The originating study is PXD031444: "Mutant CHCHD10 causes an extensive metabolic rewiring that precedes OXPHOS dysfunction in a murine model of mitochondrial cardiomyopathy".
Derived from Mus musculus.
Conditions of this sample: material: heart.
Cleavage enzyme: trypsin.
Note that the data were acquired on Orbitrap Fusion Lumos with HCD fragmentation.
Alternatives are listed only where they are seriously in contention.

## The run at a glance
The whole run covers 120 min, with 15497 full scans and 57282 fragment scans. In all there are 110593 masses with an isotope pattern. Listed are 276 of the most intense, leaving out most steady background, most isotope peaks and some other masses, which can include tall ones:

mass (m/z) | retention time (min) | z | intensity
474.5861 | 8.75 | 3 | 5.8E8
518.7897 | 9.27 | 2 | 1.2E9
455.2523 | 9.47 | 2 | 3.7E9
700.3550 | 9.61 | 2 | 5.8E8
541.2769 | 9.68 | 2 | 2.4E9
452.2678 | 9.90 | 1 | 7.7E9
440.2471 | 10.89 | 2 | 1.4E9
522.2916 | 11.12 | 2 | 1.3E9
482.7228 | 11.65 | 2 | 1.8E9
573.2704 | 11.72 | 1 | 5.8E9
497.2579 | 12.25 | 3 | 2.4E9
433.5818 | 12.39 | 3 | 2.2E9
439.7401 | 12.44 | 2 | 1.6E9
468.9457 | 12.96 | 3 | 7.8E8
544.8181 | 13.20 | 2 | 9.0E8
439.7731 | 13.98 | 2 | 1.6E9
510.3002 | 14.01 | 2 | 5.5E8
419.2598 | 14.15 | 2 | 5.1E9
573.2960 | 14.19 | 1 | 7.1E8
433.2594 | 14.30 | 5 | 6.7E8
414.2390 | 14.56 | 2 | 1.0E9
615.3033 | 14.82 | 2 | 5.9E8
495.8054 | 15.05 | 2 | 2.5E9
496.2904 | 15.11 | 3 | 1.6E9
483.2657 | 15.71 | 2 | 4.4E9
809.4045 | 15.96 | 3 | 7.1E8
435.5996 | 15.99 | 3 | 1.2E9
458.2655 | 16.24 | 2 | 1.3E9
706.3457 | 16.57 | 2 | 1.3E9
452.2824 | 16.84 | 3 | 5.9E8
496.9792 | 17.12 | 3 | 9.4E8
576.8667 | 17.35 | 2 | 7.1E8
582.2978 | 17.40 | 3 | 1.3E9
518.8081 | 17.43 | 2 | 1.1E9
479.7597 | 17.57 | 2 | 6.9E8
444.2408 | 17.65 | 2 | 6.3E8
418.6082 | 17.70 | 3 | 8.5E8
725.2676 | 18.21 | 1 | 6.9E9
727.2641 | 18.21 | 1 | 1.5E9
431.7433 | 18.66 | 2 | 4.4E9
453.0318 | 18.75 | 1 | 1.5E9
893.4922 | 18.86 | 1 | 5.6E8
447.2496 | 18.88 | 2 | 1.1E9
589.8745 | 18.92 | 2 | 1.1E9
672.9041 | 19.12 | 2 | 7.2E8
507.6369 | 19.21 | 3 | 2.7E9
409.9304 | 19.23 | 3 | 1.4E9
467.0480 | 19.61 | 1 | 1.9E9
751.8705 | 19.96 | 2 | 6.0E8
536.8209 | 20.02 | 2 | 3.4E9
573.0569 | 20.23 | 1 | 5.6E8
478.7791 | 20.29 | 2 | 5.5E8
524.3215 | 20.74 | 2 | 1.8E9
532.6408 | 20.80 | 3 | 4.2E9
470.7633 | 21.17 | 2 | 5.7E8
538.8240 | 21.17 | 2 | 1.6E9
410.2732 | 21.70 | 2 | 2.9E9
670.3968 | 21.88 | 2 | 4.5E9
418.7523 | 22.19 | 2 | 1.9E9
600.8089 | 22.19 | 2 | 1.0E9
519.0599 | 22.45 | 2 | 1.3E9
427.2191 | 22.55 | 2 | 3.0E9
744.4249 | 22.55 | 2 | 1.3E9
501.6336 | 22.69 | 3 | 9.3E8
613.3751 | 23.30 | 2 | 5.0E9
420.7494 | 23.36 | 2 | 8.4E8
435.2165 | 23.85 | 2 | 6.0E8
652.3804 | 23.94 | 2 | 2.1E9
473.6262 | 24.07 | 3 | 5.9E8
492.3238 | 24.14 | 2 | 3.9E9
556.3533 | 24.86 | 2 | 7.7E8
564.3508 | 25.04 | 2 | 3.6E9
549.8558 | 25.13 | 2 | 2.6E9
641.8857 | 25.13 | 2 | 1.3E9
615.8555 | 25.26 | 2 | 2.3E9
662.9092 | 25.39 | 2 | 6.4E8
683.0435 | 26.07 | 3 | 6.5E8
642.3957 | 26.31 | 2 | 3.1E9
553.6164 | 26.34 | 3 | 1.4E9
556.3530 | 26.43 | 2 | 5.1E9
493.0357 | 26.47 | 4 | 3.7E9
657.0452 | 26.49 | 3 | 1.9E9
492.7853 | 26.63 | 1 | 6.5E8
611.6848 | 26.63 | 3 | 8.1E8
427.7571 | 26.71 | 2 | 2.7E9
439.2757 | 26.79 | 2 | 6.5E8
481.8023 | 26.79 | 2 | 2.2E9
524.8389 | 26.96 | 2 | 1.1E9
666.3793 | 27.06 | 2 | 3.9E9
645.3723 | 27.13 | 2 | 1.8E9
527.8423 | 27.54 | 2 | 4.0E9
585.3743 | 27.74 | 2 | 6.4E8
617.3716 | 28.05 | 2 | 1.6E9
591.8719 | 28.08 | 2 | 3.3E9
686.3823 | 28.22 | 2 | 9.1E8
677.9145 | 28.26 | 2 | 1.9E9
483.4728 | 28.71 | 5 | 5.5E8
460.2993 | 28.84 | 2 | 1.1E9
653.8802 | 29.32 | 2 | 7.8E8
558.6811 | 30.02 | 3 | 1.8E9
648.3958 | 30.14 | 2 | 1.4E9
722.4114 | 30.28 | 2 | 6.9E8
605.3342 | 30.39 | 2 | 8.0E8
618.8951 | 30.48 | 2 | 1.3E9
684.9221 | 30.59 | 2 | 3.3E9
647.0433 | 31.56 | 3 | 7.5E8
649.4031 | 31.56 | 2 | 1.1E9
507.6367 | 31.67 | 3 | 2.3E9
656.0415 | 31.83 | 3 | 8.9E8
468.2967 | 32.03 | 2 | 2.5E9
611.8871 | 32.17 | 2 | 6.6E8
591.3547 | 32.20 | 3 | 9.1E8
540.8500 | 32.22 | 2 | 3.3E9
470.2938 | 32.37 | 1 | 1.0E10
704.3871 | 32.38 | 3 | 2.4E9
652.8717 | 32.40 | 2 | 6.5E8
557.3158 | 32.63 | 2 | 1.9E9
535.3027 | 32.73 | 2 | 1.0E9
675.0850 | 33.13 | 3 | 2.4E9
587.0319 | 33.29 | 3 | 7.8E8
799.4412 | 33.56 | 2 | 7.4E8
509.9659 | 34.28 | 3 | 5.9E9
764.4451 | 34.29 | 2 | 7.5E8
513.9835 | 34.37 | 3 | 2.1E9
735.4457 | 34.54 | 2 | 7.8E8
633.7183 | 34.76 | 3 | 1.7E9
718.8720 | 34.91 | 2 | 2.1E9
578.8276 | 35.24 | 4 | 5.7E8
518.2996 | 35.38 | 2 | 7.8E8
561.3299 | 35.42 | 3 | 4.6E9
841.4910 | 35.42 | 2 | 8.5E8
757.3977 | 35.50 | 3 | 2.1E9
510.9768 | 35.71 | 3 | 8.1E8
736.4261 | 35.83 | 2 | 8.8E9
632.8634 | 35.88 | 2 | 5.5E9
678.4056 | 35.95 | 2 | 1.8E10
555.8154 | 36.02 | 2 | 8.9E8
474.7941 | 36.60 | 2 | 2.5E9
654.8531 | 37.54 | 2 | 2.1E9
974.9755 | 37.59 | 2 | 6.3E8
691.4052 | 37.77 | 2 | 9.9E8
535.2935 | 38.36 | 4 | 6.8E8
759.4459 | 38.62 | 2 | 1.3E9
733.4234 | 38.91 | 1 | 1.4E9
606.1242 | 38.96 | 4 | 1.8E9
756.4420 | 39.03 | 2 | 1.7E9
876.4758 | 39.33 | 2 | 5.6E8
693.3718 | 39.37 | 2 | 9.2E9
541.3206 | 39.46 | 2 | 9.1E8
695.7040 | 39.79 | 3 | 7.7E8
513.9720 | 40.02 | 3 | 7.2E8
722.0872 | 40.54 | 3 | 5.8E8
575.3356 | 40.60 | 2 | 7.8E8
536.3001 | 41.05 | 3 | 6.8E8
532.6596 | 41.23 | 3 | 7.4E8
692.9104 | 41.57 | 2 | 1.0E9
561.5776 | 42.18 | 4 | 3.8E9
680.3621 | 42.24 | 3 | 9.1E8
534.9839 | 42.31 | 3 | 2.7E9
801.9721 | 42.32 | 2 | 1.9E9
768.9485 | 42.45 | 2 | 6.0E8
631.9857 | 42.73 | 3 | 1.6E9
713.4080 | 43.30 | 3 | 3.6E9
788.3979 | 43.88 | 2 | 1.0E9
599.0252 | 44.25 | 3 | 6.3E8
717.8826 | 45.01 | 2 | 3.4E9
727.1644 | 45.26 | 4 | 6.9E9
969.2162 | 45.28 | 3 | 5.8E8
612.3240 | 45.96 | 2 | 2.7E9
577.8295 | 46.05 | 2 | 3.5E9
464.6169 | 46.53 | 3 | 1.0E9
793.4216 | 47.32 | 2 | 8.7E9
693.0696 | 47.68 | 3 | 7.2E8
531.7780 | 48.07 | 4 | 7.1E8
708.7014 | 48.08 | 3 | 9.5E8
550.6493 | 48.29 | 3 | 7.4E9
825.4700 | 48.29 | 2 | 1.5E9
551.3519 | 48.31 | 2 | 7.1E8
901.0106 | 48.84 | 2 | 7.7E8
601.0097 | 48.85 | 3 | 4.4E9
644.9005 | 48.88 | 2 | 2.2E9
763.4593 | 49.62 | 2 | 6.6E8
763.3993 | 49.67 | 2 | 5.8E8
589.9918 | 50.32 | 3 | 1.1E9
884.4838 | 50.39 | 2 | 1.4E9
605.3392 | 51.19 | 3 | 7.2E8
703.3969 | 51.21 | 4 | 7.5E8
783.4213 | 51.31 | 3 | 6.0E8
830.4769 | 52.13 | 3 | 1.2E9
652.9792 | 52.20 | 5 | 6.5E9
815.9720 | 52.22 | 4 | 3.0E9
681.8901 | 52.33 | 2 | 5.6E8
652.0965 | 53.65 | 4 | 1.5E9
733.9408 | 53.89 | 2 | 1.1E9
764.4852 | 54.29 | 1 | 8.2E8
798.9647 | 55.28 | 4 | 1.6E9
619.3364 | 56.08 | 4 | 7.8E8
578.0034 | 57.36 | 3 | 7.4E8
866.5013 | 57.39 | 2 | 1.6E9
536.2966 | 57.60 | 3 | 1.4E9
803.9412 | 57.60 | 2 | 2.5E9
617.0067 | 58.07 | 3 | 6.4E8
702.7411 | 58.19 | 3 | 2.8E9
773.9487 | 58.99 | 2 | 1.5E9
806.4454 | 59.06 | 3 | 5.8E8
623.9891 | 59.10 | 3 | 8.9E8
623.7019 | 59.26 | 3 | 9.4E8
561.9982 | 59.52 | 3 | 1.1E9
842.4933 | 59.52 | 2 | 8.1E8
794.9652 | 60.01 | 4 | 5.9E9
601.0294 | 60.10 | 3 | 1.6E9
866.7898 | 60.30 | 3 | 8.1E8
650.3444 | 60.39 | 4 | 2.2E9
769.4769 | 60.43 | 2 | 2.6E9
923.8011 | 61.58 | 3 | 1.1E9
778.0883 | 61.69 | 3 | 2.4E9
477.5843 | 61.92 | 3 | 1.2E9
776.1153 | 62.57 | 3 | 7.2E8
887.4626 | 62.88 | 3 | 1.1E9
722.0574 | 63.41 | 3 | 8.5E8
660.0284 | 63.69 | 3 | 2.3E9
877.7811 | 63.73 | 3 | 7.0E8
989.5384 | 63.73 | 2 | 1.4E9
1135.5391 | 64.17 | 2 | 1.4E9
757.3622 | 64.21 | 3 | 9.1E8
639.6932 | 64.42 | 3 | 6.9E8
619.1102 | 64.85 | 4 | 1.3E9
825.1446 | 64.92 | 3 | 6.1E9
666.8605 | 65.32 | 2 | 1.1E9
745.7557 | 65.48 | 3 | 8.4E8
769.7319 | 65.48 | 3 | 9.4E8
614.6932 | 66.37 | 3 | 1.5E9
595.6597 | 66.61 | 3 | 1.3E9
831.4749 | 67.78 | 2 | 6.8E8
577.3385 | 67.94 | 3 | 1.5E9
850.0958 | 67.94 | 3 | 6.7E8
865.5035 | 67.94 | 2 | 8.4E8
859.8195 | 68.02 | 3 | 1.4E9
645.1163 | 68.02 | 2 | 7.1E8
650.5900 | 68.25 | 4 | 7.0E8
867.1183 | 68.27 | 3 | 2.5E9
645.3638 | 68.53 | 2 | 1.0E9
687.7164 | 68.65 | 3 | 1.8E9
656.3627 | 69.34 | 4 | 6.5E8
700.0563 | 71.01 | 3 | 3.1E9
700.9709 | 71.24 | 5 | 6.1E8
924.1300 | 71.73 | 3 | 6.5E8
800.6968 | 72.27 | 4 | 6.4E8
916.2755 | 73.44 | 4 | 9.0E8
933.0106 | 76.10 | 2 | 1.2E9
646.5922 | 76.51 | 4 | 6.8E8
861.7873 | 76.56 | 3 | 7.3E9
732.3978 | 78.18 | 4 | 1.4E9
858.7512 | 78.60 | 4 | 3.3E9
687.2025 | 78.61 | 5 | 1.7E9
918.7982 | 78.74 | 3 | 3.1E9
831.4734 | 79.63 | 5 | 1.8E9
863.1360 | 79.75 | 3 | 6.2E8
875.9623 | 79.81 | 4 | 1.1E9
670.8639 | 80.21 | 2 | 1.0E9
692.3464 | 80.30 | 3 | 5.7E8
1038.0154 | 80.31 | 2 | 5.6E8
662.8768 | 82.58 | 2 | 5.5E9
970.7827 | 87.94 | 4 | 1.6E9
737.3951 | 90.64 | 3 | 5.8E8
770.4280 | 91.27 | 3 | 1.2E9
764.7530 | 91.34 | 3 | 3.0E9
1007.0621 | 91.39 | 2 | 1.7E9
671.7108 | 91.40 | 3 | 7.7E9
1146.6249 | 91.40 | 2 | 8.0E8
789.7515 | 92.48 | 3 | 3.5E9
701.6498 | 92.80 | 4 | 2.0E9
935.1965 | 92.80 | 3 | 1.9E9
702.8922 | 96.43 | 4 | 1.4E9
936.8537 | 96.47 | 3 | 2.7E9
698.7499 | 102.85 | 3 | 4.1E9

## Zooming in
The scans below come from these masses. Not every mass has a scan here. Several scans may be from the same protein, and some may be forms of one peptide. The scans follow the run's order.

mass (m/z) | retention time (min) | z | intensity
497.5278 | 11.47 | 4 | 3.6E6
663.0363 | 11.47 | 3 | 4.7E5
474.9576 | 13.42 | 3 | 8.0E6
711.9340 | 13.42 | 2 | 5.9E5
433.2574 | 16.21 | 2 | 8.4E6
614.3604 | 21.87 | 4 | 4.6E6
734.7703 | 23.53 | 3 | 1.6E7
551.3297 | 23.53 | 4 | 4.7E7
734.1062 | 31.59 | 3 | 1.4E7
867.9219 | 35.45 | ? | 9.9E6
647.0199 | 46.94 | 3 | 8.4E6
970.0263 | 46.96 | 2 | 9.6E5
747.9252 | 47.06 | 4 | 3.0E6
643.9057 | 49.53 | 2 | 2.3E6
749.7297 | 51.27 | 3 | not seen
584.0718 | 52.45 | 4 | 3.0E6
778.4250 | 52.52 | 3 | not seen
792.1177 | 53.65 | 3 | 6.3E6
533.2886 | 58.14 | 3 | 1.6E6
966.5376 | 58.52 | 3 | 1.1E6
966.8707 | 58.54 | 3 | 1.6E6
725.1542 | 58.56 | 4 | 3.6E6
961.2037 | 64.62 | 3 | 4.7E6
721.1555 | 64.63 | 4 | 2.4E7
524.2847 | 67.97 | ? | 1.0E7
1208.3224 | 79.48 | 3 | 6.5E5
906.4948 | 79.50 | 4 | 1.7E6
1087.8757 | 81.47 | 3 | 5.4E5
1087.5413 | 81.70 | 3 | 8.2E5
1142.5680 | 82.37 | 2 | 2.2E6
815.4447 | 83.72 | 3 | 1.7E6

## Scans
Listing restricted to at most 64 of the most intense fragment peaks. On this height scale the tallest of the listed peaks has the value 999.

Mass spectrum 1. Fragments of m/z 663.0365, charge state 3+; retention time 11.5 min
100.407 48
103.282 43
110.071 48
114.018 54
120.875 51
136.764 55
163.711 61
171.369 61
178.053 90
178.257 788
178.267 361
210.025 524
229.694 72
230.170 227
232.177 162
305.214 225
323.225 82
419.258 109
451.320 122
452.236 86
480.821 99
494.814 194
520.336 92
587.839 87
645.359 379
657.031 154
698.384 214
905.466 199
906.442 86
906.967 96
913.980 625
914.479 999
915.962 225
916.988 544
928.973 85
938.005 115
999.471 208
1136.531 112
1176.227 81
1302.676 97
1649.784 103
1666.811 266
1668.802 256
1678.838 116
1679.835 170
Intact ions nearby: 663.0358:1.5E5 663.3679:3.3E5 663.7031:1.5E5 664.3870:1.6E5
Match: (tmtpro)-NK(tmtpro)HGEDSC(cam)K(tmtpro) - 99%
Annotation: [(110.071, "Imm-H"), (305.214, "cleaved tag"), (419.258, "b1"), (451.320, "y1"), (494.814, "b3(2+)"), (587.839, "b5(2+)"), (645.359, "b6(2+)"), (657.031, "parent-18(3+)"), (698.384, "y3"), (999.471, "y6"), (1136.531, "y7")]

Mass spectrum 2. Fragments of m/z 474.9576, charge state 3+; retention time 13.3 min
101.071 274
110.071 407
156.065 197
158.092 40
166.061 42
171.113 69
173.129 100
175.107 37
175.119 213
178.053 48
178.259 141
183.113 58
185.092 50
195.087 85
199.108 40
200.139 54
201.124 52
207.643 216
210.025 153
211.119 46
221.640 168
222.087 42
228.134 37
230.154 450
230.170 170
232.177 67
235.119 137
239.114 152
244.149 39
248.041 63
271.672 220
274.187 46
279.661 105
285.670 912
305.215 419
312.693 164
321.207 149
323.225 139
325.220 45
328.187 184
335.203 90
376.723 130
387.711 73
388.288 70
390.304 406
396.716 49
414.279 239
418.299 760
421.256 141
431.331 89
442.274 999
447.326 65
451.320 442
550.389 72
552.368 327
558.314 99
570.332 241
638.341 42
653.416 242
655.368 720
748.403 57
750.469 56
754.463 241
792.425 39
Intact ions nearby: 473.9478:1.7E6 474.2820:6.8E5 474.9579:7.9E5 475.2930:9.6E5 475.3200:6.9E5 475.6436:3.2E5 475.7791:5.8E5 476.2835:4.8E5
Match: (tmtpro)-HQVTTTK(tmtpro) - 99%
Annotation: [(101.071, "Imm-Q"), (110.071, "Imm-H"), (221.640, "b1(2+)"), (285.670, "b2(2+)"), (305.215, "cleaved tag"), (335.203, "b3(2+)"), (376.723, "b4-18(2+)"), (414.279, "a1"), (442.274, "b1"), (451.320, "y1"), (552.368, "y2"), (570.332, "b2"), (653.416, "y3"), (754.463, "y4")]

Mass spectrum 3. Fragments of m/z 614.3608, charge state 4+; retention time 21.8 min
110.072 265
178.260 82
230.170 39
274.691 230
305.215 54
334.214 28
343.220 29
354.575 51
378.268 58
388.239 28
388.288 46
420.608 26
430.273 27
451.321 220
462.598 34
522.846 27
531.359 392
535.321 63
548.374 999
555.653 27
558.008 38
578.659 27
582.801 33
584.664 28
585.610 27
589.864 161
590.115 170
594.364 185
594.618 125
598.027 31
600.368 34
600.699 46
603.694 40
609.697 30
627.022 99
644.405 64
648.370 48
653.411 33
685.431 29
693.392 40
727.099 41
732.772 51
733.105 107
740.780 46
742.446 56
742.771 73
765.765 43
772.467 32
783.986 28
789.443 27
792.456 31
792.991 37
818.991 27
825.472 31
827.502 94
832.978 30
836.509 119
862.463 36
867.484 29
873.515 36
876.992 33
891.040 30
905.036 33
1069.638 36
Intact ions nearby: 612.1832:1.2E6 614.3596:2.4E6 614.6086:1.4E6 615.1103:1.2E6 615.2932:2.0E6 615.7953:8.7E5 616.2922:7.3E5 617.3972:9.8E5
Match: (tmtpro)-RVK(tmtpro)S(ph)PEPVTSHPK(tmtpro) - 99%
Annotation: [(110.072, "Imm-H"), (274.691, "y2(2+)"), (305.215, "cleaved tag"), (343.220, "y3(2+)"), (451.321, "y1"), (462.598, "b6(3+)"), (531.359, "b4-98(2+)"), (535.321, "y7(2+)"), (548.374, "y2"), (589.864, "parent-98(4+)"), (590.115, "parent-98(4+) 13C"), (644.405, "b6-98(2+)"), (648.370, "y9(2+)"), (685.431, "y3"), (693.392, "b6(2+)"), (772.467, "y4"), (792.991, "b9-98(2+)"), (832.978, "b9-18(2+)"), (836.509, "b10-98(2+)"), (873.515, "y5"), (905.036, "b11-98(2+)"), (1069.638, "y7")]

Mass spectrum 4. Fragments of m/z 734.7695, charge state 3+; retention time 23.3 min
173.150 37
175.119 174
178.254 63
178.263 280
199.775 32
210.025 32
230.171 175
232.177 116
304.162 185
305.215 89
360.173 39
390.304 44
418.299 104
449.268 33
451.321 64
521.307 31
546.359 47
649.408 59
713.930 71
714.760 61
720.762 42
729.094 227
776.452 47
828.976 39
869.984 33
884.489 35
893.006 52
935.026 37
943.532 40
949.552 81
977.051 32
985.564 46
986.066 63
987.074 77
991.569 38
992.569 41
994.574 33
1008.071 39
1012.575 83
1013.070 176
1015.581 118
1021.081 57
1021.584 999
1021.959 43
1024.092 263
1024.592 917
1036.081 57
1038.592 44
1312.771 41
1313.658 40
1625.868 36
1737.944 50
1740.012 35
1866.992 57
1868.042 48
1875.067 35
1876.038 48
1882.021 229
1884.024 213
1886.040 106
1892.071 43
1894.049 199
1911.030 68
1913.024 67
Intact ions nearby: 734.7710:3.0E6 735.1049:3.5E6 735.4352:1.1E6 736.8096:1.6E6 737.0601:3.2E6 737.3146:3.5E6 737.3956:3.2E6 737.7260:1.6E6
Match: (tmtpro)-LQTEEK(tmtpro)K(tmtpro)EER - 99%
Annotation: [(175.119, "y1"), (304.162, "y2"), (305.215, "cleaved tag"), (390.304, "a1"), (418.299, "b1"), (546.359, "b2"), (649.408, "y5(2+)"), (713.930, "y6(2+)"), (729.094, "parent-17(3+)"), (776.452, "b4"), (828.976, "y8(2+)"), (884.489, "y9-17(2+)"), (893.006, "y9(2+)")]

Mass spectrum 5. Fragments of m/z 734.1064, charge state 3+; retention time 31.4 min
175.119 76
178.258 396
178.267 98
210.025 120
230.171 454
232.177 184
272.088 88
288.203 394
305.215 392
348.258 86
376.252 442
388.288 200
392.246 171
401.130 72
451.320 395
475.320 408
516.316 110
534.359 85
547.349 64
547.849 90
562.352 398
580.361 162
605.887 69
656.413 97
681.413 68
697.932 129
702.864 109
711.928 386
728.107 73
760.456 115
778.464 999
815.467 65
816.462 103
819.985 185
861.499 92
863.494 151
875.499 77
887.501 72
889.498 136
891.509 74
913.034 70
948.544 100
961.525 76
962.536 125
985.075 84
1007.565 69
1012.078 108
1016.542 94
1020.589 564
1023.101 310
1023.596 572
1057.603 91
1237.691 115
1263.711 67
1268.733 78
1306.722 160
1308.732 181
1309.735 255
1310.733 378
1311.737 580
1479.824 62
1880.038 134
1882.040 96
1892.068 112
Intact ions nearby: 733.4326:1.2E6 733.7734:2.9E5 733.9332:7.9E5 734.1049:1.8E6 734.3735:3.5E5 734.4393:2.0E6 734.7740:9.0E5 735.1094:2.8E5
Match: (tmtpro)-AVSPTETK(tmtpro)PTEK(tmtpro) - 99%
Annotation: [(305.215, "cleaved tag"), (348.258, "a1"), (376.252, "b1"), (451.320, "y1"), (475.320, "b2"), (534.359, "a3"), (562.352, "b3"), (580.361, "y2"), (605.887, "y5(2+)"), (656.413, "y6(2+)"), (681.413, "y3"), (711.928, "b8(2+)"), (728.107, "parent-18(3+)"), (760.456, "b5"), (778.464, "y4"), (819.985, "y9(2+)"), (861.499, "a6"), (863.494, "y10(2+)"), (875.499, "b11(2+)"), (889.498, "b6"), (913.034, "y11(2+)")]

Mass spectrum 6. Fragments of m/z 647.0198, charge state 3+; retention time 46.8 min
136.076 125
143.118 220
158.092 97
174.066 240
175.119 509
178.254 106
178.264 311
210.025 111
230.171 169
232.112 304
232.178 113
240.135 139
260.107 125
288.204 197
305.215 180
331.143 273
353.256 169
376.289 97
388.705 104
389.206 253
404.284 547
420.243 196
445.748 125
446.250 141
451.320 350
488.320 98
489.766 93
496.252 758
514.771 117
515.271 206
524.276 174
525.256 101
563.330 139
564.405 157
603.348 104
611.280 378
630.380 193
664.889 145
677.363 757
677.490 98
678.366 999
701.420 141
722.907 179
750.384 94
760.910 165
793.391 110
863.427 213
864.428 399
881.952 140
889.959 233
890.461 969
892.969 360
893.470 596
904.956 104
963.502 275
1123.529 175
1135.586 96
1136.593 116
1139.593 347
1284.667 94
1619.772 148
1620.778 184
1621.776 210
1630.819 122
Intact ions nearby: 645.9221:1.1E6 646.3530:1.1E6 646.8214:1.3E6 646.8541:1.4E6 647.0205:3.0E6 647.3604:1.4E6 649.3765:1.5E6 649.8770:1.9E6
Match: (tmtpro)-DITK(tmtpro)FDDGTYR - 90%
Annotation: [(136.076, "Imm-Y"), (158.092, "y1-17"), (175.119, "y1"), (305.215, "cleaved tag"), (420.243, "b1"), (496.252, "y4"), (611.280, "y5"), (664.889, "b6(2+)")]

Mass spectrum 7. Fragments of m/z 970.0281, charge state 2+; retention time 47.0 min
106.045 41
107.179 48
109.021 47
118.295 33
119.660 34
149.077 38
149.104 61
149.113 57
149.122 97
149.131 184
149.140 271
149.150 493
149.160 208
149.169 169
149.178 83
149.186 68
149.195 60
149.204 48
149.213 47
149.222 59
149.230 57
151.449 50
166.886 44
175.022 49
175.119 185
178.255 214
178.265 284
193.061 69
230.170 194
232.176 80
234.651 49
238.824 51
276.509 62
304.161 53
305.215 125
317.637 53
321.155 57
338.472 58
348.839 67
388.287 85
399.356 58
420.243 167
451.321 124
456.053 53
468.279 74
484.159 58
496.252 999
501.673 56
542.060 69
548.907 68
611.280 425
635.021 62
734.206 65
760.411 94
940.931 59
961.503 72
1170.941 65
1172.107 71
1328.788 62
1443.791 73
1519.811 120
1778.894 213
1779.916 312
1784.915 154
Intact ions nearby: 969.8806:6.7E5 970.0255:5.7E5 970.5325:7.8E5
Same neutral mass as scan 6, in a different charge state and at about the same time. The peaks in common include scan 6's b1, y1, y4 and y5.
Match: (tmtpro)-DITK(tmtpro)FDDGTYR - 90%
Annotation: [(175.119, "y1"), (305.215, "cleaved tag"), (321.155, "y2-17"), (420.243, "b1"), (496.252, "y4"), (611.280, "y5"), (760.411, "y10(2+)"), (961.503, "parent-17(2+)"), (1328.788, "b6"), (1443.791, "b7"), (1519.811, "y10")]

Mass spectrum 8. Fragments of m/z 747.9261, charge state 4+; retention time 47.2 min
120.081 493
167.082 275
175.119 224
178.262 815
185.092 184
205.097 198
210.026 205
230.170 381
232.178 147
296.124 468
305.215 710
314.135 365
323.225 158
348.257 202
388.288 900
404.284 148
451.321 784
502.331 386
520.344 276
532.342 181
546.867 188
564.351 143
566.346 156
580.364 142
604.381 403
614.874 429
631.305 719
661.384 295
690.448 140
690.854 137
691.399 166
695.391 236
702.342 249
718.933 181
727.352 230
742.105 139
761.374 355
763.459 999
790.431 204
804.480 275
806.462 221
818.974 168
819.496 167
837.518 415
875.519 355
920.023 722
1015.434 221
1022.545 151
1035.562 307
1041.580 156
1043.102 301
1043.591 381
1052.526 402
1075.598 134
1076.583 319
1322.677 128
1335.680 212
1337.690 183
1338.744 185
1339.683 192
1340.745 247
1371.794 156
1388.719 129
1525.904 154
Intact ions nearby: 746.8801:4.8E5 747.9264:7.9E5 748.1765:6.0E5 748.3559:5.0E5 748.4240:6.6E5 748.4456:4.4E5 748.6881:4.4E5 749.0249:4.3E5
Match: FGLSK(tmtpro)PSEPSEPTVTK(tmtpro)EDK(tmtpro) - 99%
Annotation: [(120.081, "Imm-F"), (205.097, "b2"), (296.124, "int PSE-18"), (305.215, "cleaved tag"), (314.135, "int PSE"), (451.321, "y1"), (564.351, "y4(2+)"), (566.346, "y2"), (614.874, "y5(2+)"), (690.448, "int GLSK(tmtpro)"), (695.391, "y3"), (763.459, "y8(2+)"), (818.974, "y9-18(2+)"), (819.496, "b5-18"), (837.518, "b5"), (920.023, "y11(2+)"), (1076.583, "y14(2+)"), (1525.904, "y8")]

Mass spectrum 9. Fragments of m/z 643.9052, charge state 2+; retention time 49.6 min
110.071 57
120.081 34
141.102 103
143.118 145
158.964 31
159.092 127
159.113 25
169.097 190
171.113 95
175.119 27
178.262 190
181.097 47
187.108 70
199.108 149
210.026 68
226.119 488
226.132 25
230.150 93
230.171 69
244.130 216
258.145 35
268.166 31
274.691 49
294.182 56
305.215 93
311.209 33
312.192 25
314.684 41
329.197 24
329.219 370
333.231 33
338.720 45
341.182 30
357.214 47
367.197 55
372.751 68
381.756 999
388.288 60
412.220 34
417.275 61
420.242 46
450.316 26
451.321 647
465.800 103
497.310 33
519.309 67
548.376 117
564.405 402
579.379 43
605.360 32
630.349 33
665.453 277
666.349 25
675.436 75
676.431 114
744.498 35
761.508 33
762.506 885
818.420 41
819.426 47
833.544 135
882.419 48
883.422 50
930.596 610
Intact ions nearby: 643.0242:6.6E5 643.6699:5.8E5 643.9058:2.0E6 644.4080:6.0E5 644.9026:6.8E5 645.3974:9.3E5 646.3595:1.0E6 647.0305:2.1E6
Match: VSGIPAPTLK(tmtpro) - 99%
Annotation: [(143.118, "int GI-28"), (159.113, "a2"), (169.097, "b2-18"), (171.113, "int GI"), (181.097, "int PT-18"), (187.108, "b2"), (199.108, "int PT"), (226.119, "b3-18"), (244.130, "b3"), (258.145, "int SGI"), (268.166, "int GIP"), (294.182, "int PTL-18"), (305.215, "cleaved tag"), (312.192, "int PTL"), (329.219, "a4"), (357.214, "b4"), (367.197, "int PAPT"), (417.275, "y5(2+)"), (451.321, "y1"), (465.800, "y6(2+)"), (564.405, "y2"), (665.453, "y3"), (744.498, "y4-18"), (762.506, "y4"), (833.544, "y5"), (930.596, "y6")]

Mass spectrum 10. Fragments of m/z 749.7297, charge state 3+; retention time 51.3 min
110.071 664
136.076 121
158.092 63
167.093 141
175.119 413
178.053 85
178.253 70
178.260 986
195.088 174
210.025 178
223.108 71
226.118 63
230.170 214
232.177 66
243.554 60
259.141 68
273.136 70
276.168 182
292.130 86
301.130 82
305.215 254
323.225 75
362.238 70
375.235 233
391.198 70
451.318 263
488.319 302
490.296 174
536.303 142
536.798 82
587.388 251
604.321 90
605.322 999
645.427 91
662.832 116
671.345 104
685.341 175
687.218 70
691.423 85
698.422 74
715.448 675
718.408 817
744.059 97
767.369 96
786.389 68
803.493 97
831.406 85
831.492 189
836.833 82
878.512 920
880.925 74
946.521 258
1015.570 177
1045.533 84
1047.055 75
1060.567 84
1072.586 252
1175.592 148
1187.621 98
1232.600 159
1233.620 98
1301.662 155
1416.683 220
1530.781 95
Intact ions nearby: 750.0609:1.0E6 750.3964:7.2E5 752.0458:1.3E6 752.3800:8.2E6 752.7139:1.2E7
Match: (tmtpro)-GQDLIDNN(deam)GHYQVIVTR - 99%
Annotation: [(110.071, "Imm-H"), (136.076, "Imm-Y"), (158.092, "y1-17"), (167.093, "int GH-28"), (175.119, "y1"), (195.088, "int GH"), (259.141, "y2-17"), (273.136, "int HY-28"), (276.168, "y2"), (292.130, "int YQ"), (301.130, "int HY"), (305.215, "cleaved tag"), (362.238, "b1"), (375.235, "y3"), (391.198, "int YQV"), (488.319, "y4"), (490.296, "b2"), (536.798, "y9(2+)"), (587.388, "y5"), (605.322, "b3"), (685.341, "b10(2+)"), (698.422, "y6-17"), (715.448, "y6"), (718.408, "b4"), (744.059, "parent-17(3+)"), (803.493, "a5"), (831.492, "b5"), (878.512, "y7"), (946.521, "b6"), (1015.570, "y8"), (1060.567, "b7"), (1072.586, "y9"), (1175.592, "b8"), (1187.621, "y10"), (1232.600, "b9"), (1301.662, "y11"), (1416.683, "y12")]

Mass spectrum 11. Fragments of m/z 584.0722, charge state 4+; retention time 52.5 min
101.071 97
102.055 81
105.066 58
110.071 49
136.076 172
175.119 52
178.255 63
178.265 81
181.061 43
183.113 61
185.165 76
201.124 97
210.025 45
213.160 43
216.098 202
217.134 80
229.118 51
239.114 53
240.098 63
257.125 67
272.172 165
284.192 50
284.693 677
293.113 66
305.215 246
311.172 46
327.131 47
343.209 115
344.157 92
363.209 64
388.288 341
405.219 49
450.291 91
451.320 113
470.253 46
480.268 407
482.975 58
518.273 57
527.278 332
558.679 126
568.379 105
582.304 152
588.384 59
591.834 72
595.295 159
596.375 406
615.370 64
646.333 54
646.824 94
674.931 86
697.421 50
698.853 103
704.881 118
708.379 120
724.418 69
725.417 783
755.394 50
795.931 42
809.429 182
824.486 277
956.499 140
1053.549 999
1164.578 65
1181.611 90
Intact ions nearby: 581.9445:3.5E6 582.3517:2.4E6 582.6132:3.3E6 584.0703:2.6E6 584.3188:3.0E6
Match: K(tmtpro)YEVLSQQPFTLDHAPR - 99%
Annotation: [(101.071, "Imm-Q"), (102.055, "Imm-E"), (110.071, "Imm-H"), (136.076, "Imm-Y"), (175.119, "y1"), (183.113, "int LS-18"), (185.165, "int VL-28"), (201.124, "int LS"), (213.160, "int VL"), (216.098, "int SQ"), (229.118, "int EV"), (257.125, "int QQ"), (272.172, "y2"), (293.113, "int YE"), (305.215, "cleaved tag"), (343.209, "y3"), (344.157, "int SQQ"), (363.209, "b3(2+)"), (405.219, "y7(2+)"), (480.268, "y4"), (518.273, "y9-18(2+)"), (527.278, "y9(2+)"), (568.379, "a2"), (582.304, "y10-18(2+)"), (595.295, "y5"), (596.375, "b2"), (646.333, "y11-18(2+)"), (646.824, "y11-17(2+)"), (697.421, "a3"), (698.853, "y12(2+)"), (708.379, "y6"), (725.417, "b3"), (755.394, "y13(2+)"), (795.931, "y14-18(2+)"), (809.429, "y7"), (824.486, "b4"), (956.499, "y8"), (1053.549, "y9"), (1164.578, "y10-17"), (1181.611, "y10")]

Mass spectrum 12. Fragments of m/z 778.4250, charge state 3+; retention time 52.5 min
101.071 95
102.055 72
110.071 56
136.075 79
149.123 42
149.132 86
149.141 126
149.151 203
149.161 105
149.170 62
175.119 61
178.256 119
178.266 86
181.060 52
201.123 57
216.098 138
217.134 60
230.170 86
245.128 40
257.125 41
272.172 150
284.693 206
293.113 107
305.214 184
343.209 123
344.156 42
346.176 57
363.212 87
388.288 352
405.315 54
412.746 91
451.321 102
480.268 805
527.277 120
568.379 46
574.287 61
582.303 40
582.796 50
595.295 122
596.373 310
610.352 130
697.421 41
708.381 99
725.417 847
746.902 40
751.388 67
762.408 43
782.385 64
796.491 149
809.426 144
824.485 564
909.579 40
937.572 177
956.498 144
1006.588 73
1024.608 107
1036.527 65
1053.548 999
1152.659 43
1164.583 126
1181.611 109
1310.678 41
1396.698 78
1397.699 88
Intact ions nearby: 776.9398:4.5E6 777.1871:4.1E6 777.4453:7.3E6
The same neutral mass as scan 11, at another charge and at about the same time. The peaks in common include that scan's y4, y5, y6, y7, y8, y9, y9(2+) and y10.
Match: K(tmtpro)YEVLSQQPFTLDHAPR - 98%
Annotation: [(101.071, "Imm-Q"), (102.055, "Imm-E"), (110.071, "Imm-H"), (136.075, "Imm-Y"), (175.119, "y1"), (201.123, "int LS"), (216.098, "int SQ"), (217.134, "int PF-28"), (245.128, "int PF"), (257.125, "int QQ"), (272.172, "y2"), (293.113, "int YE"), (305.214, "cleaved tag"), (343.209, "y3"), (344.156, "int SQQ"), (346.176, "y6-17(2+)"), (363.212, "b3(2+)"), (405.315, "a1"), (412.746, "b4(2+)"), (480.268, "y4"), (527.277, "y9(2+)"), (568.379, "a2"), (574.287, "int PFTLD"), (582.303, "y10-18(2+)"), (582.796, "y10-17(2+)"), (595.295, "y5"), (596.373, "b2"), (697.421, "a3"), (708.381, "y6"), (725.417, "b3"), (796.491, "a4"), (809.426, "y7"), (824.485, "b4"), (909.579, "a5"), (937.572, "b5"), (956.498, "y8"), (1006.588, "b6-18"), (1024.608, "b6"), (1036.527, "y9-17"), (1053.548, "y9"), (1152.659, "b7"), (1164.583, "y10-17"), (1181.611, "y10"), (1396.698, "y12"), (1397.699, "y12 13C")]

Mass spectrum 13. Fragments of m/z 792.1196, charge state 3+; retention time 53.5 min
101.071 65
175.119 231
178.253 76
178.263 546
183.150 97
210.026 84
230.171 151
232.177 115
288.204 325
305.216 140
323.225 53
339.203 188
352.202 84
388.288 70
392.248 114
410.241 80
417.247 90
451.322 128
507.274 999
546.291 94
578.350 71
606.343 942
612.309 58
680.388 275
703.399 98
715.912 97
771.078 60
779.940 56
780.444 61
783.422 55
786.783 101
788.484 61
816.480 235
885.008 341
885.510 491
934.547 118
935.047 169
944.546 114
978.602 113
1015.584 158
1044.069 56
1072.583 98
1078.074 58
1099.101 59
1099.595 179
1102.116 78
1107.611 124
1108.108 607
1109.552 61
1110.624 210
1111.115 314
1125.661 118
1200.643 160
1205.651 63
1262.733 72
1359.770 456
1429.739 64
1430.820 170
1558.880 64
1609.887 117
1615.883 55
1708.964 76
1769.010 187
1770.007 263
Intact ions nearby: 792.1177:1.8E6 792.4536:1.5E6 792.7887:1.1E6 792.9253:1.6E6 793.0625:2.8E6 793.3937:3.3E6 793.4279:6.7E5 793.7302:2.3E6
Match: (tmtpro)-SDVPIQAPHFK(tmtpro)EELR - 99%
Annotation: [(101.071, "Imm-Q"), (175.119, "y1"), (288.204, "y2"), (305.216, "cleaved tag"), (339.203, "int PIQ"), (392.248, "b1"), (410.241, "int PIQA"), (417.247, "y3"), (507.274, "b2"), (546.291, "y4"), (578.350, "a3"), (606.343, "b3"), (680.388, "y8(2+)"), (703.399, "b4"), (715.912, "y9(2+)"), (779.940, "y10(2+)"), (780.444, "y10(2+) 13C"), (788.484, "a5"), (816.480, "b5"), (885.008, "y12(2+)"), (885.510, "y12(2+) 13C"), (934.547, "y13(2+)"), (935.047, "y13(2+) 13C"), (944.546, "b6"), (978.602, "y5"), (1015.584, "b7"), (1044.069, "b13(2+)"), (1072.583, "int PHFK(tmtpro)EE"), (1125.661, "y6"), (1262.733, "y7"), (1359.770, "y8"), (1430.820, "y9"), (1558.880, "y10"), (1769.010, "y12"), (1770.007, "y12 13C")]

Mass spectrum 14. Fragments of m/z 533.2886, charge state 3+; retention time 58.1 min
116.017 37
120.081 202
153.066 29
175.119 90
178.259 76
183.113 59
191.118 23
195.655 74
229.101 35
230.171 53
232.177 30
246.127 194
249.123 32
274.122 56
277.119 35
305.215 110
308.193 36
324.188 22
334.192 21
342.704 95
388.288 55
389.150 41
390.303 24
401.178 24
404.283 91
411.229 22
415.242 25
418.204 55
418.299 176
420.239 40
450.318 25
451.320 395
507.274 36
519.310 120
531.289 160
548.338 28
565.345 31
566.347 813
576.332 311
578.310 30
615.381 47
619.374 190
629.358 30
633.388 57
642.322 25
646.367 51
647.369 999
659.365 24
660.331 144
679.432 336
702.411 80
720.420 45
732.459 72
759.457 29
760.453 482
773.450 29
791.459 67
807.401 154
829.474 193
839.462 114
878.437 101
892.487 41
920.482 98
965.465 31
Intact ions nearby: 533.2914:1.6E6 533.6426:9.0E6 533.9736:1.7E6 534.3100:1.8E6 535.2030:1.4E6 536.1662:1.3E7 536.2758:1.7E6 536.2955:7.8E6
Match: (tmtpro)-INTSAFELNER - 99%
Annotation: [(120.081, "Imm-F"), (175.119, "y1"), (305.215, "cleaved tag"), (390.303, "a1"), (401.178, "y3-17"), (418.204, "y3"), (418.299, "b1"), (531.289, "y4"), (615.381, "b3-18"), (633.388, "b3"), (642.322, "y5-18"), (660.331, "y5"), (702.411, "b4-18"), (720.420, "b4"), (773.450, "b5-18"), (791.459, "b5"), (807.401, "y6"), (878.437, "y7"), (965.465, "y8")]
Probable second peptide in the scan: (tmtpro)-VDGALC(cam)LDK(tmtpro), 3+, precursor 533.64. Ions: y1 451.320, b2 519.310, y2 566.347, b3 576.332, b4 647.369, y3 679.432, b5 760.453, y4 839.462, b6 920.482

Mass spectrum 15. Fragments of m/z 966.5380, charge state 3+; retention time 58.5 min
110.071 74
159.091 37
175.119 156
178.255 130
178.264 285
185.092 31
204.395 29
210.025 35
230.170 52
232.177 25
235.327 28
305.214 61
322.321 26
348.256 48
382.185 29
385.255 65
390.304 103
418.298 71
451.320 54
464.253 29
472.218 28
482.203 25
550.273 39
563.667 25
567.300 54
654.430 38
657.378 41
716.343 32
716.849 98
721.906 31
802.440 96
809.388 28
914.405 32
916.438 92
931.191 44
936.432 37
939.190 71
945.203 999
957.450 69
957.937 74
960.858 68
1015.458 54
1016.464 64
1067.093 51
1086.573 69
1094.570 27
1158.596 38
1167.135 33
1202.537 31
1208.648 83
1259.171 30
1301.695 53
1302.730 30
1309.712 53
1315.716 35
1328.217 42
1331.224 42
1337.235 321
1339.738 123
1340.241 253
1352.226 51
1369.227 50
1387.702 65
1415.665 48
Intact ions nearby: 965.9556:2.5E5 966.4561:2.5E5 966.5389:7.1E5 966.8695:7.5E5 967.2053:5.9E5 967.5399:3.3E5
Match: (tmtpro)-IM(ox)AEK(tmtpro)EEEELLRPVTTTQR - 90%
Annotation: [(175.119, "y1"), (305.214, "cleaved tag"), (390.304, "a1"), (418.298, "b1"), (657.378, "y11(2+)"), (721.906, "y12(2+)"), (802.440, "y7"), (945.203, "parent-64(3+)"), (960.858, "parent-17(3+)"), (1067.093, "y15(2+)"), (1167.135, "y17(2+)")]

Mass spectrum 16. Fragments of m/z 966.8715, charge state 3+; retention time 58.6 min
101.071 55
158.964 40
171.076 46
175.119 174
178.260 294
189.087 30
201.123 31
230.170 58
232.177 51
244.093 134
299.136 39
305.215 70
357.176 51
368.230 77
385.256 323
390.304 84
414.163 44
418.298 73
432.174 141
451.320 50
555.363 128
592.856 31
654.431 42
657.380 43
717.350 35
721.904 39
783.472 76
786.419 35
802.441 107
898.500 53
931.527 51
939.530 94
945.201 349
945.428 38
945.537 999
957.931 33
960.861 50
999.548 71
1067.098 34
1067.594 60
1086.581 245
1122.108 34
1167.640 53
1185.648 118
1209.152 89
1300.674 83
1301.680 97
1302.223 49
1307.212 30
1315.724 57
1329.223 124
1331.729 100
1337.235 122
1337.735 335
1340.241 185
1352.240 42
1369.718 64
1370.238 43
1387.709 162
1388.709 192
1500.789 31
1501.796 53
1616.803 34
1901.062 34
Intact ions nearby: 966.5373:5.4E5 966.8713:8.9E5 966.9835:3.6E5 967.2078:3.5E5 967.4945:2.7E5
Match: (tmtpro)-IM(ox)AEK(tmtpro)EEEELLRPVTTTQR selected as M+1 - 90%
Annotation: [(101.071, "Imm-Q"), (175.119, "y1"), (305.215, "cleaved tag"), (390.304, "a1"), (418.298, "b1"), (592.856, "y10(2+)"), (657.380, "y11(2+)"), (721.904, "y12(2+)"), (786.419, "y13(2+)"), (802.441, "y7"), (945.201, "parent-64(3+)"), (945.537, "parent-64(3+) 13C"), (960.861, "parent-17(3+)"), (1067.098, "y15(2+)"), (1067.594, "y15(2+) 13C")]

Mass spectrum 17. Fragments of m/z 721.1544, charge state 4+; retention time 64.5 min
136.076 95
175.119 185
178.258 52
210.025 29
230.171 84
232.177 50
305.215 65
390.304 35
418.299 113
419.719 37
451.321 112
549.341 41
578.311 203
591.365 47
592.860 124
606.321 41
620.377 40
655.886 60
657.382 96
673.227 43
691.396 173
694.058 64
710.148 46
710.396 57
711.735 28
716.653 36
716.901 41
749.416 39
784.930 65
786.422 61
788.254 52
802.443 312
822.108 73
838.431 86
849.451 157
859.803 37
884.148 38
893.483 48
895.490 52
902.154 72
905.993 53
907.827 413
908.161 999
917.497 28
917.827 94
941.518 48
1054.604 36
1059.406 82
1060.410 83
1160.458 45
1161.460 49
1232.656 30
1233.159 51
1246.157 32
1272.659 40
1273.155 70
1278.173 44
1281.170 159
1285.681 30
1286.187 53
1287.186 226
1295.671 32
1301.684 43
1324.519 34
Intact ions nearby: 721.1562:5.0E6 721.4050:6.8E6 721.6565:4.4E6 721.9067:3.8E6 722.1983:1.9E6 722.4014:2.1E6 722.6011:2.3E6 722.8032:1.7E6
Relative to scan 15, this peptide measures about 16.00 Da lighter. The peaks in common include scan 15's b1, y1, y7 and y11(2+).
Match: (tmtpro)-IMAEK(tmtpro)EEEELLRPVTTTQR - 99%
Annotation: [(175.119, "y1"), (305.215, "cleaved tag"), (390.304, "a1"), (418.299, "b1"), (549.341, "b2"), (591.365, "b5(2+)"), (592.860, "y10(2+)"), (606.321, "y5"), (620.377, "b3"), (655.886, "b6(2+)"), (657.382, "y11(2+)"), (691.396, "int EK(tmtpro)E"), (694.058, "b12(3+)"), (711.735, "y15(3+)"), (716.653, "parent-18(4+)"), (716.901, "parent-17(4+)"), (749.416, "b4"), (784.930, "b8(2+)"), (786.422, "y13(2+)"), (802.443, "y7"), (822.108, "y18(3+)"), (849.451, "b9(2+)"), (905.993, "b10(2+)"), (941.518, "y8-17"), (1054.604, "y9-17"), (1232.656, "y18(2+)"), (1233.159, "y18(2+) 13C")]

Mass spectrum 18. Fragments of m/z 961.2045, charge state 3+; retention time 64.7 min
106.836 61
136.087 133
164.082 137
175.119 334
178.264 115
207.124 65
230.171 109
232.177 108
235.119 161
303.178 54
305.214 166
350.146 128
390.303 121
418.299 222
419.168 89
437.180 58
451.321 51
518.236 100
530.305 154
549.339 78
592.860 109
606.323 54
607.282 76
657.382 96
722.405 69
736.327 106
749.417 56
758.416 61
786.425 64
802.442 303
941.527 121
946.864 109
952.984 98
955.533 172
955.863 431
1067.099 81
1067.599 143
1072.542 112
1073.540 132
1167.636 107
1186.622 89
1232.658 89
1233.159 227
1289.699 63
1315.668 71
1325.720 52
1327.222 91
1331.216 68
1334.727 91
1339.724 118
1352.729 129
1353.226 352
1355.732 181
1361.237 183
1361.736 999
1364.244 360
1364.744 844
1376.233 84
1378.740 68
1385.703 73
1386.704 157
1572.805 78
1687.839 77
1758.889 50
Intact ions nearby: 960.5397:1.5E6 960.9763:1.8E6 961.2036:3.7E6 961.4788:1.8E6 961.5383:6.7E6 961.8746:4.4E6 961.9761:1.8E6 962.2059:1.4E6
The same neutral mass as scan 17, at another charge and at about the same time. Shared peaks include that scan's b4, y1, y5, y7, y10(2+), y11(2+), y13(2+) and y18(2+).
Match: (tmtpro)-IMAEK(tmtpro)EEEELLRPVTTTQR - 99%
Annotation: [(175.119, "y1"), (303.178, "y2"), (305.214, "cleaved tag"), (390.303, "a1"), (418.299, "b1"), (549.339, "b2"), (592.860, "y10(2+)"), (606.323, "y5"), (657.382, "y11(2+)"), (749.417, "b4"), (786.425, "y13(2+)"), (802.442, "y7"), (955.533, "parent-17(3+)"), (955.863, "parent-17(3+) 13C"), (1067.099, "y15(2+)"), (1067.599, "y15(2+) 13C"), (1232.658, "y18(2+)"), (1233.159, "y18(2+) 13C")]

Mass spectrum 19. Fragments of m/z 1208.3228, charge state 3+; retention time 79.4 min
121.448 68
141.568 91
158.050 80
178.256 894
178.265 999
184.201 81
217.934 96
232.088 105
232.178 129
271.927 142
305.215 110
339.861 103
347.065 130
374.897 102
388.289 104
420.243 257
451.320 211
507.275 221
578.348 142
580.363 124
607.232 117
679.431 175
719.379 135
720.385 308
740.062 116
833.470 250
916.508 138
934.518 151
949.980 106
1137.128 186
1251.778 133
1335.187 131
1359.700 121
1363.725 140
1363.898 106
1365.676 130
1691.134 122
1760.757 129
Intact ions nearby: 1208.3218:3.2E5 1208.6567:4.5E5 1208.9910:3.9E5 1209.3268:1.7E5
Match: (tmtpro)-DSVNLTWTEPASDGGSK(tmtpro)VTNYIVEK(tmtpro) - 90%
Annotation: [(305.215, "cleaved tag"), (420.243, "b1"), (451.320, "y1"), (507.275, "b2"), (578.348, "a3"), (580.363, "y2"), (679.431, "y3"), (720.385, "b4"), (833.470, "b5"), (916.508, "b6-18"), (934.518, "b6"), (1137.128, "y16(2+)")]

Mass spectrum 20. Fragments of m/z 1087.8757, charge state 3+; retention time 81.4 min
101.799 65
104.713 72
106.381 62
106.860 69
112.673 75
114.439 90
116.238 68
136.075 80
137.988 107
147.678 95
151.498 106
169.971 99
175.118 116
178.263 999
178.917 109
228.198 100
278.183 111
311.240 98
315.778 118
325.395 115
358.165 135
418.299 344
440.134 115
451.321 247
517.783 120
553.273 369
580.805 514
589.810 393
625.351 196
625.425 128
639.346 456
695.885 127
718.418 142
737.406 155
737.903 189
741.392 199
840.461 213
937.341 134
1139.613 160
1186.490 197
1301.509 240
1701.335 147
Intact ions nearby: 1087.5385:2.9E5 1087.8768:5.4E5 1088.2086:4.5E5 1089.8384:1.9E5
Match: (tmtpro)-IHYTNTSGVLTLEILDC(cam)QTEDGGTYR selected as M+1 - 90%
Annotation: [(136.075, "Imm-Y"), (175.118, "y1"), (278.183, "b2(2+)"), (418.299, "b1"), (517.783, "b6(2+)"), (553.273, "y5"), (580.805, "b8-18(2+)"), (589.810, "b8(2+)"), (639.346, "b9(2+)"), (695.885, "b10(2+)"), (718.418, "b3"), (737.406, "b11-18(2+)"), (737.903, "b11-17(2+)"), (1186.490, "y10"), (1301.509, "y11")]

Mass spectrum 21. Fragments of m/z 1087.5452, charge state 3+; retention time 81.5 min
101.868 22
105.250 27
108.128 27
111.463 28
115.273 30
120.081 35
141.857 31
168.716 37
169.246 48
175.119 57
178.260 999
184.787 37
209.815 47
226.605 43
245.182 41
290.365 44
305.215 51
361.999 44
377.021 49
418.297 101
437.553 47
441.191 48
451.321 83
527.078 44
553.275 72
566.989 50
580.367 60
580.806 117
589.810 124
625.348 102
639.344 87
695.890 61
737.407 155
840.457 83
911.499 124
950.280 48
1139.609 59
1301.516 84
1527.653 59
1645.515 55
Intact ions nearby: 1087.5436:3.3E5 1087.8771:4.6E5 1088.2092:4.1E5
Match: (tmtpro)-IHYTNTSGVLTLEILDC(cam)QTEDGGTYR - 90%
Annotation: [(175.119, "y1"), (305.215, "cleaved tag"), (418.297, "b1"), (441.191, "y8-17(2+)"), (553.275, "y5"), (580.806, "b8-18(2+)"), (589.810, "b8(2+)"), (639.344, "b9(2+)"), (695.890, "b10(2+)"), (737.407, "b11-18(2+)"), (1301.516, "y11"), (1527.653, "y13")]

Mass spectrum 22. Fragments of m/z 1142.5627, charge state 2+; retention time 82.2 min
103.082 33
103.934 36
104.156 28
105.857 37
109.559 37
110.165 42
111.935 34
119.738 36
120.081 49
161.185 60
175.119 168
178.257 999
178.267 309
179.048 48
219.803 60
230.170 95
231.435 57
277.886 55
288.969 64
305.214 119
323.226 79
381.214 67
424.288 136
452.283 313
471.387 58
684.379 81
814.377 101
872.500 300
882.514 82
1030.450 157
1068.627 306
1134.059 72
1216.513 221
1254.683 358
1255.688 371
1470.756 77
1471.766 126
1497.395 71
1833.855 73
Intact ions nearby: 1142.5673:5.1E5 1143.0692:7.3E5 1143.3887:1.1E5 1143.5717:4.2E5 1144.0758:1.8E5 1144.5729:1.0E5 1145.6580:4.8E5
Match: (tmtpro)-FSC(cam)DTDGEPVPTVTWLR - 90%
Annotation: [(120.081, "Imm-F"), (175.119, "y1"), (305.214, "cleaved tag"), (424.288, "a1"), (452.283, "b1"), (814.377, "b4"), (872.500, "y7"), (1030.450, "b6"), (1068.627, "y9"), (1134.059, "parent-17(2+)"), (1216.513, "b8"), (1254.683, "y11"), (1255.688, "y11 13C"), (1470.756, "y13"), (1471.766, "y13 13C")]

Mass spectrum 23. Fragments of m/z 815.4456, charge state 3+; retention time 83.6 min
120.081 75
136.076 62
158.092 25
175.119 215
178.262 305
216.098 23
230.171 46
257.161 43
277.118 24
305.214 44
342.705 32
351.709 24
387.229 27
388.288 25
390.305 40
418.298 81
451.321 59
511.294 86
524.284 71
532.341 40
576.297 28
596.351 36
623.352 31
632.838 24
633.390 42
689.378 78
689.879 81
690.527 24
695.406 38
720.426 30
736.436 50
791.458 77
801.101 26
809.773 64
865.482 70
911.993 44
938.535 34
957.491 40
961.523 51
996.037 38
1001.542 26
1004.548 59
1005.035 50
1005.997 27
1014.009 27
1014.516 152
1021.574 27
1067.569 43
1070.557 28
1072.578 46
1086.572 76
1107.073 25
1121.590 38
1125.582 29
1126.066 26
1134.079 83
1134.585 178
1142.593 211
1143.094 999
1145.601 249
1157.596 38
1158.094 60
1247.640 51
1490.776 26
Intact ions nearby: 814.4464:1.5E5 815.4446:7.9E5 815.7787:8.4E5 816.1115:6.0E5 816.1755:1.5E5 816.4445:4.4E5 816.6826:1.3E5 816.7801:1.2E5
Compared with scan 14, the neutral mass is about 846.47 Da heavier. The peaks in common include that scan's b1, b3, b4, b5 and y1.
Match: (tmtpro)-INTSAFELNEREIVSYVR - 99%
Annotation: [(120.081, "Imm-F"), (136.076, "Imm-Y"), (158.092, "y1-17"), (175.119, "y1"), (257.161, "y2-17"), (305.214, "cleaved tag"), (390.305, "a1"), (418.298, "b1"), (511.294, "y8(2+)"), (524.284, "y4"), (532.341, "b2"), (623.352, "y5"), (632.838, "y10(2+)"), (633.390, "b3"), (689.378, "y11(2+)"), (689.879, "y11(2+) 13C"), (720.426, "b4"), (736.436, "y6"), (791.458, "b5"), (809.773, "parent-17(3+)"), (865.482, "y7"), (938.535, "b6"), (996.037, "b15-17(2+)"), (1004.548, "b15(2+)"), (1014.009, "y17(2+)"), (1021.574, "y8"), (1067.569, "b7"), (1247.640, "y10-17")]

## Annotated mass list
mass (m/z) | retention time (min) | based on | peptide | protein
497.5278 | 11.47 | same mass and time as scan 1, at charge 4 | (tmtpro)-NK(tmtpro)HGEDSC(cam)K(tmtpro) | Ttn
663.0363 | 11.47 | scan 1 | (tmtpro)-NK(tmtpro)HGEDSC(cam)K(tmtpro) | Ttn
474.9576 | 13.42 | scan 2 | (tmtpro)-HQVTTTK(tmtpro) | Ttn
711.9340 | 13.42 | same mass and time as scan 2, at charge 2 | (tmtpro)-HQVTTTK(tmtpro) | Ttn
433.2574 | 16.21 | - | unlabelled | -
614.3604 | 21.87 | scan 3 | (tmtpro)-RVK(tmtpro)S(ph)PEPVTSHPK(tmtpro) | Ttn
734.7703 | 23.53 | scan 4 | (tmtpro)-LQTEEK(tmtpro)K(tmtpro)EER | Ttn
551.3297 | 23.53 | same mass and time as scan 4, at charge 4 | (tmtpro)-LQTEEK(tmtpro)K(tmtpro)EER | Ttn
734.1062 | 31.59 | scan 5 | (tmtpro)-AVSPTETK(tmtpro)PTEK(tmtpro) | Ttn
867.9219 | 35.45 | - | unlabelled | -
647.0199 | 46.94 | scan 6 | (tmtpro)-DITK(tmtpro)FDDGTYR | Ttn
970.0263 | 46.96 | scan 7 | (tmtpro)-DITK(tmtpro)FDDGTYR | Ttn
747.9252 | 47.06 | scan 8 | FGLSK(tmtpro)PSEPSEPTVTK(tmtpro)EDK(tmtpro) | Ttn
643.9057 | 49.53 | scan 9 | VSGIPAPTLK(tmtpro) | Ttn
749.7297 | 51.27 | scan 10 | (tmtpro)-GQDLIDNN(deam)GHYQVIVTR | Ttn
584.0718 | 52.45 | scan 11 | K(tmtpro)YEVLSQQPFTLDHAPR | Ttn
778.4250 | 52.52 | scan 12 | K(tmtpro)YEVLSQQPFTLDHAPR | Ttn
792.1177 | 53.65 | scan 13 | (tmtpro)-SDVPIQAPHFK(tmtpro)EELR | Ttn
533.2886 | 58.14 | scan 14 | (tmtpro)-INTSAFELNER | Ttn
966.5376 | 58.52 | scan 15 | (tmtpro)-IM(ox)AEK(tmtpro)EEEELLRPVTTTQR | Ttn
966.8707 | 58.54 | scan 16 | (tmtpro)-IM(ox)AEK(tmtpro)EEEELLRPVTTTQR selected as M+1 | Ttn
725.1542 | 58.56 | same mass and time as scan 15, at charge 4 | (tmtpro)-IM(ox)AEK(tmtpro)EEEELLRPVTTTQR | Ttn
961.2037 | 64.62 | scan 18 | (tmtpro)-IMAEK(tmtpro)EEEELLRPVTTTQR | Ttn
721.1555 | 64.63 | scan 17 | (tmtpro)-IMAEK(tmtpro)EEEELLRPVTTTQR | Ttn
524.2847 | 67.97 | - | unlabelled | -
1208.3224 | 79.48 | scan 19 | (tmtpro)-DSVNLTWTEPASDGGSK(tmtpro)VTNYIVEK(tmtpro) | Ttn
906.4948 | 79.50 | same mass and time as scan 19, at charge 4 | (tmtpro)-DSVNLTWTEPASDGGSK(tmtpro)VTNYIVEK(tmtpro) | Ttn
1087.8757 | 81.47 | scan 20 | (tmtpro)-IHYTNTSGVLTLEILDC(cam)QTEDGGTYR selected as M+1 | Ttn
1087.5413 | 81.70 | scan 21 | (tmtpro)-IHYTNTSGVLTLEILDC(cam)QTEDGGTYR | Ttn
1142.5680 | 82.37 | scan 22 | (tmtpro)-FSC(cam)DTDGEPVPTVTWLR | Ttn
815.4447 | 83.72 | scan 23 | (tmtpro)-INTSAFELNEREIVSYVR | Ttn

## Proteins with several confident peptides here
- Scans 1, 2, 3, 4, 5, 6, 7, 8, 9, 10, 11, 12, 13, 14, 15, 16, 17, 18, 19, 20, 21, 22 and 23: 17 peptides of Titin (Ttn, A2ASS6). These scans cover residues 32710-32724, 32853-32869, 32925-32949, 32989-33007, 33125-33142, 33419-33429, 33557-33565, 33606-33615, 33745-33754, 33985-34003, 34148-34164, 34209-34234, 34369-34385, 34396-34402 and 34473-34497 of its 35213 residues.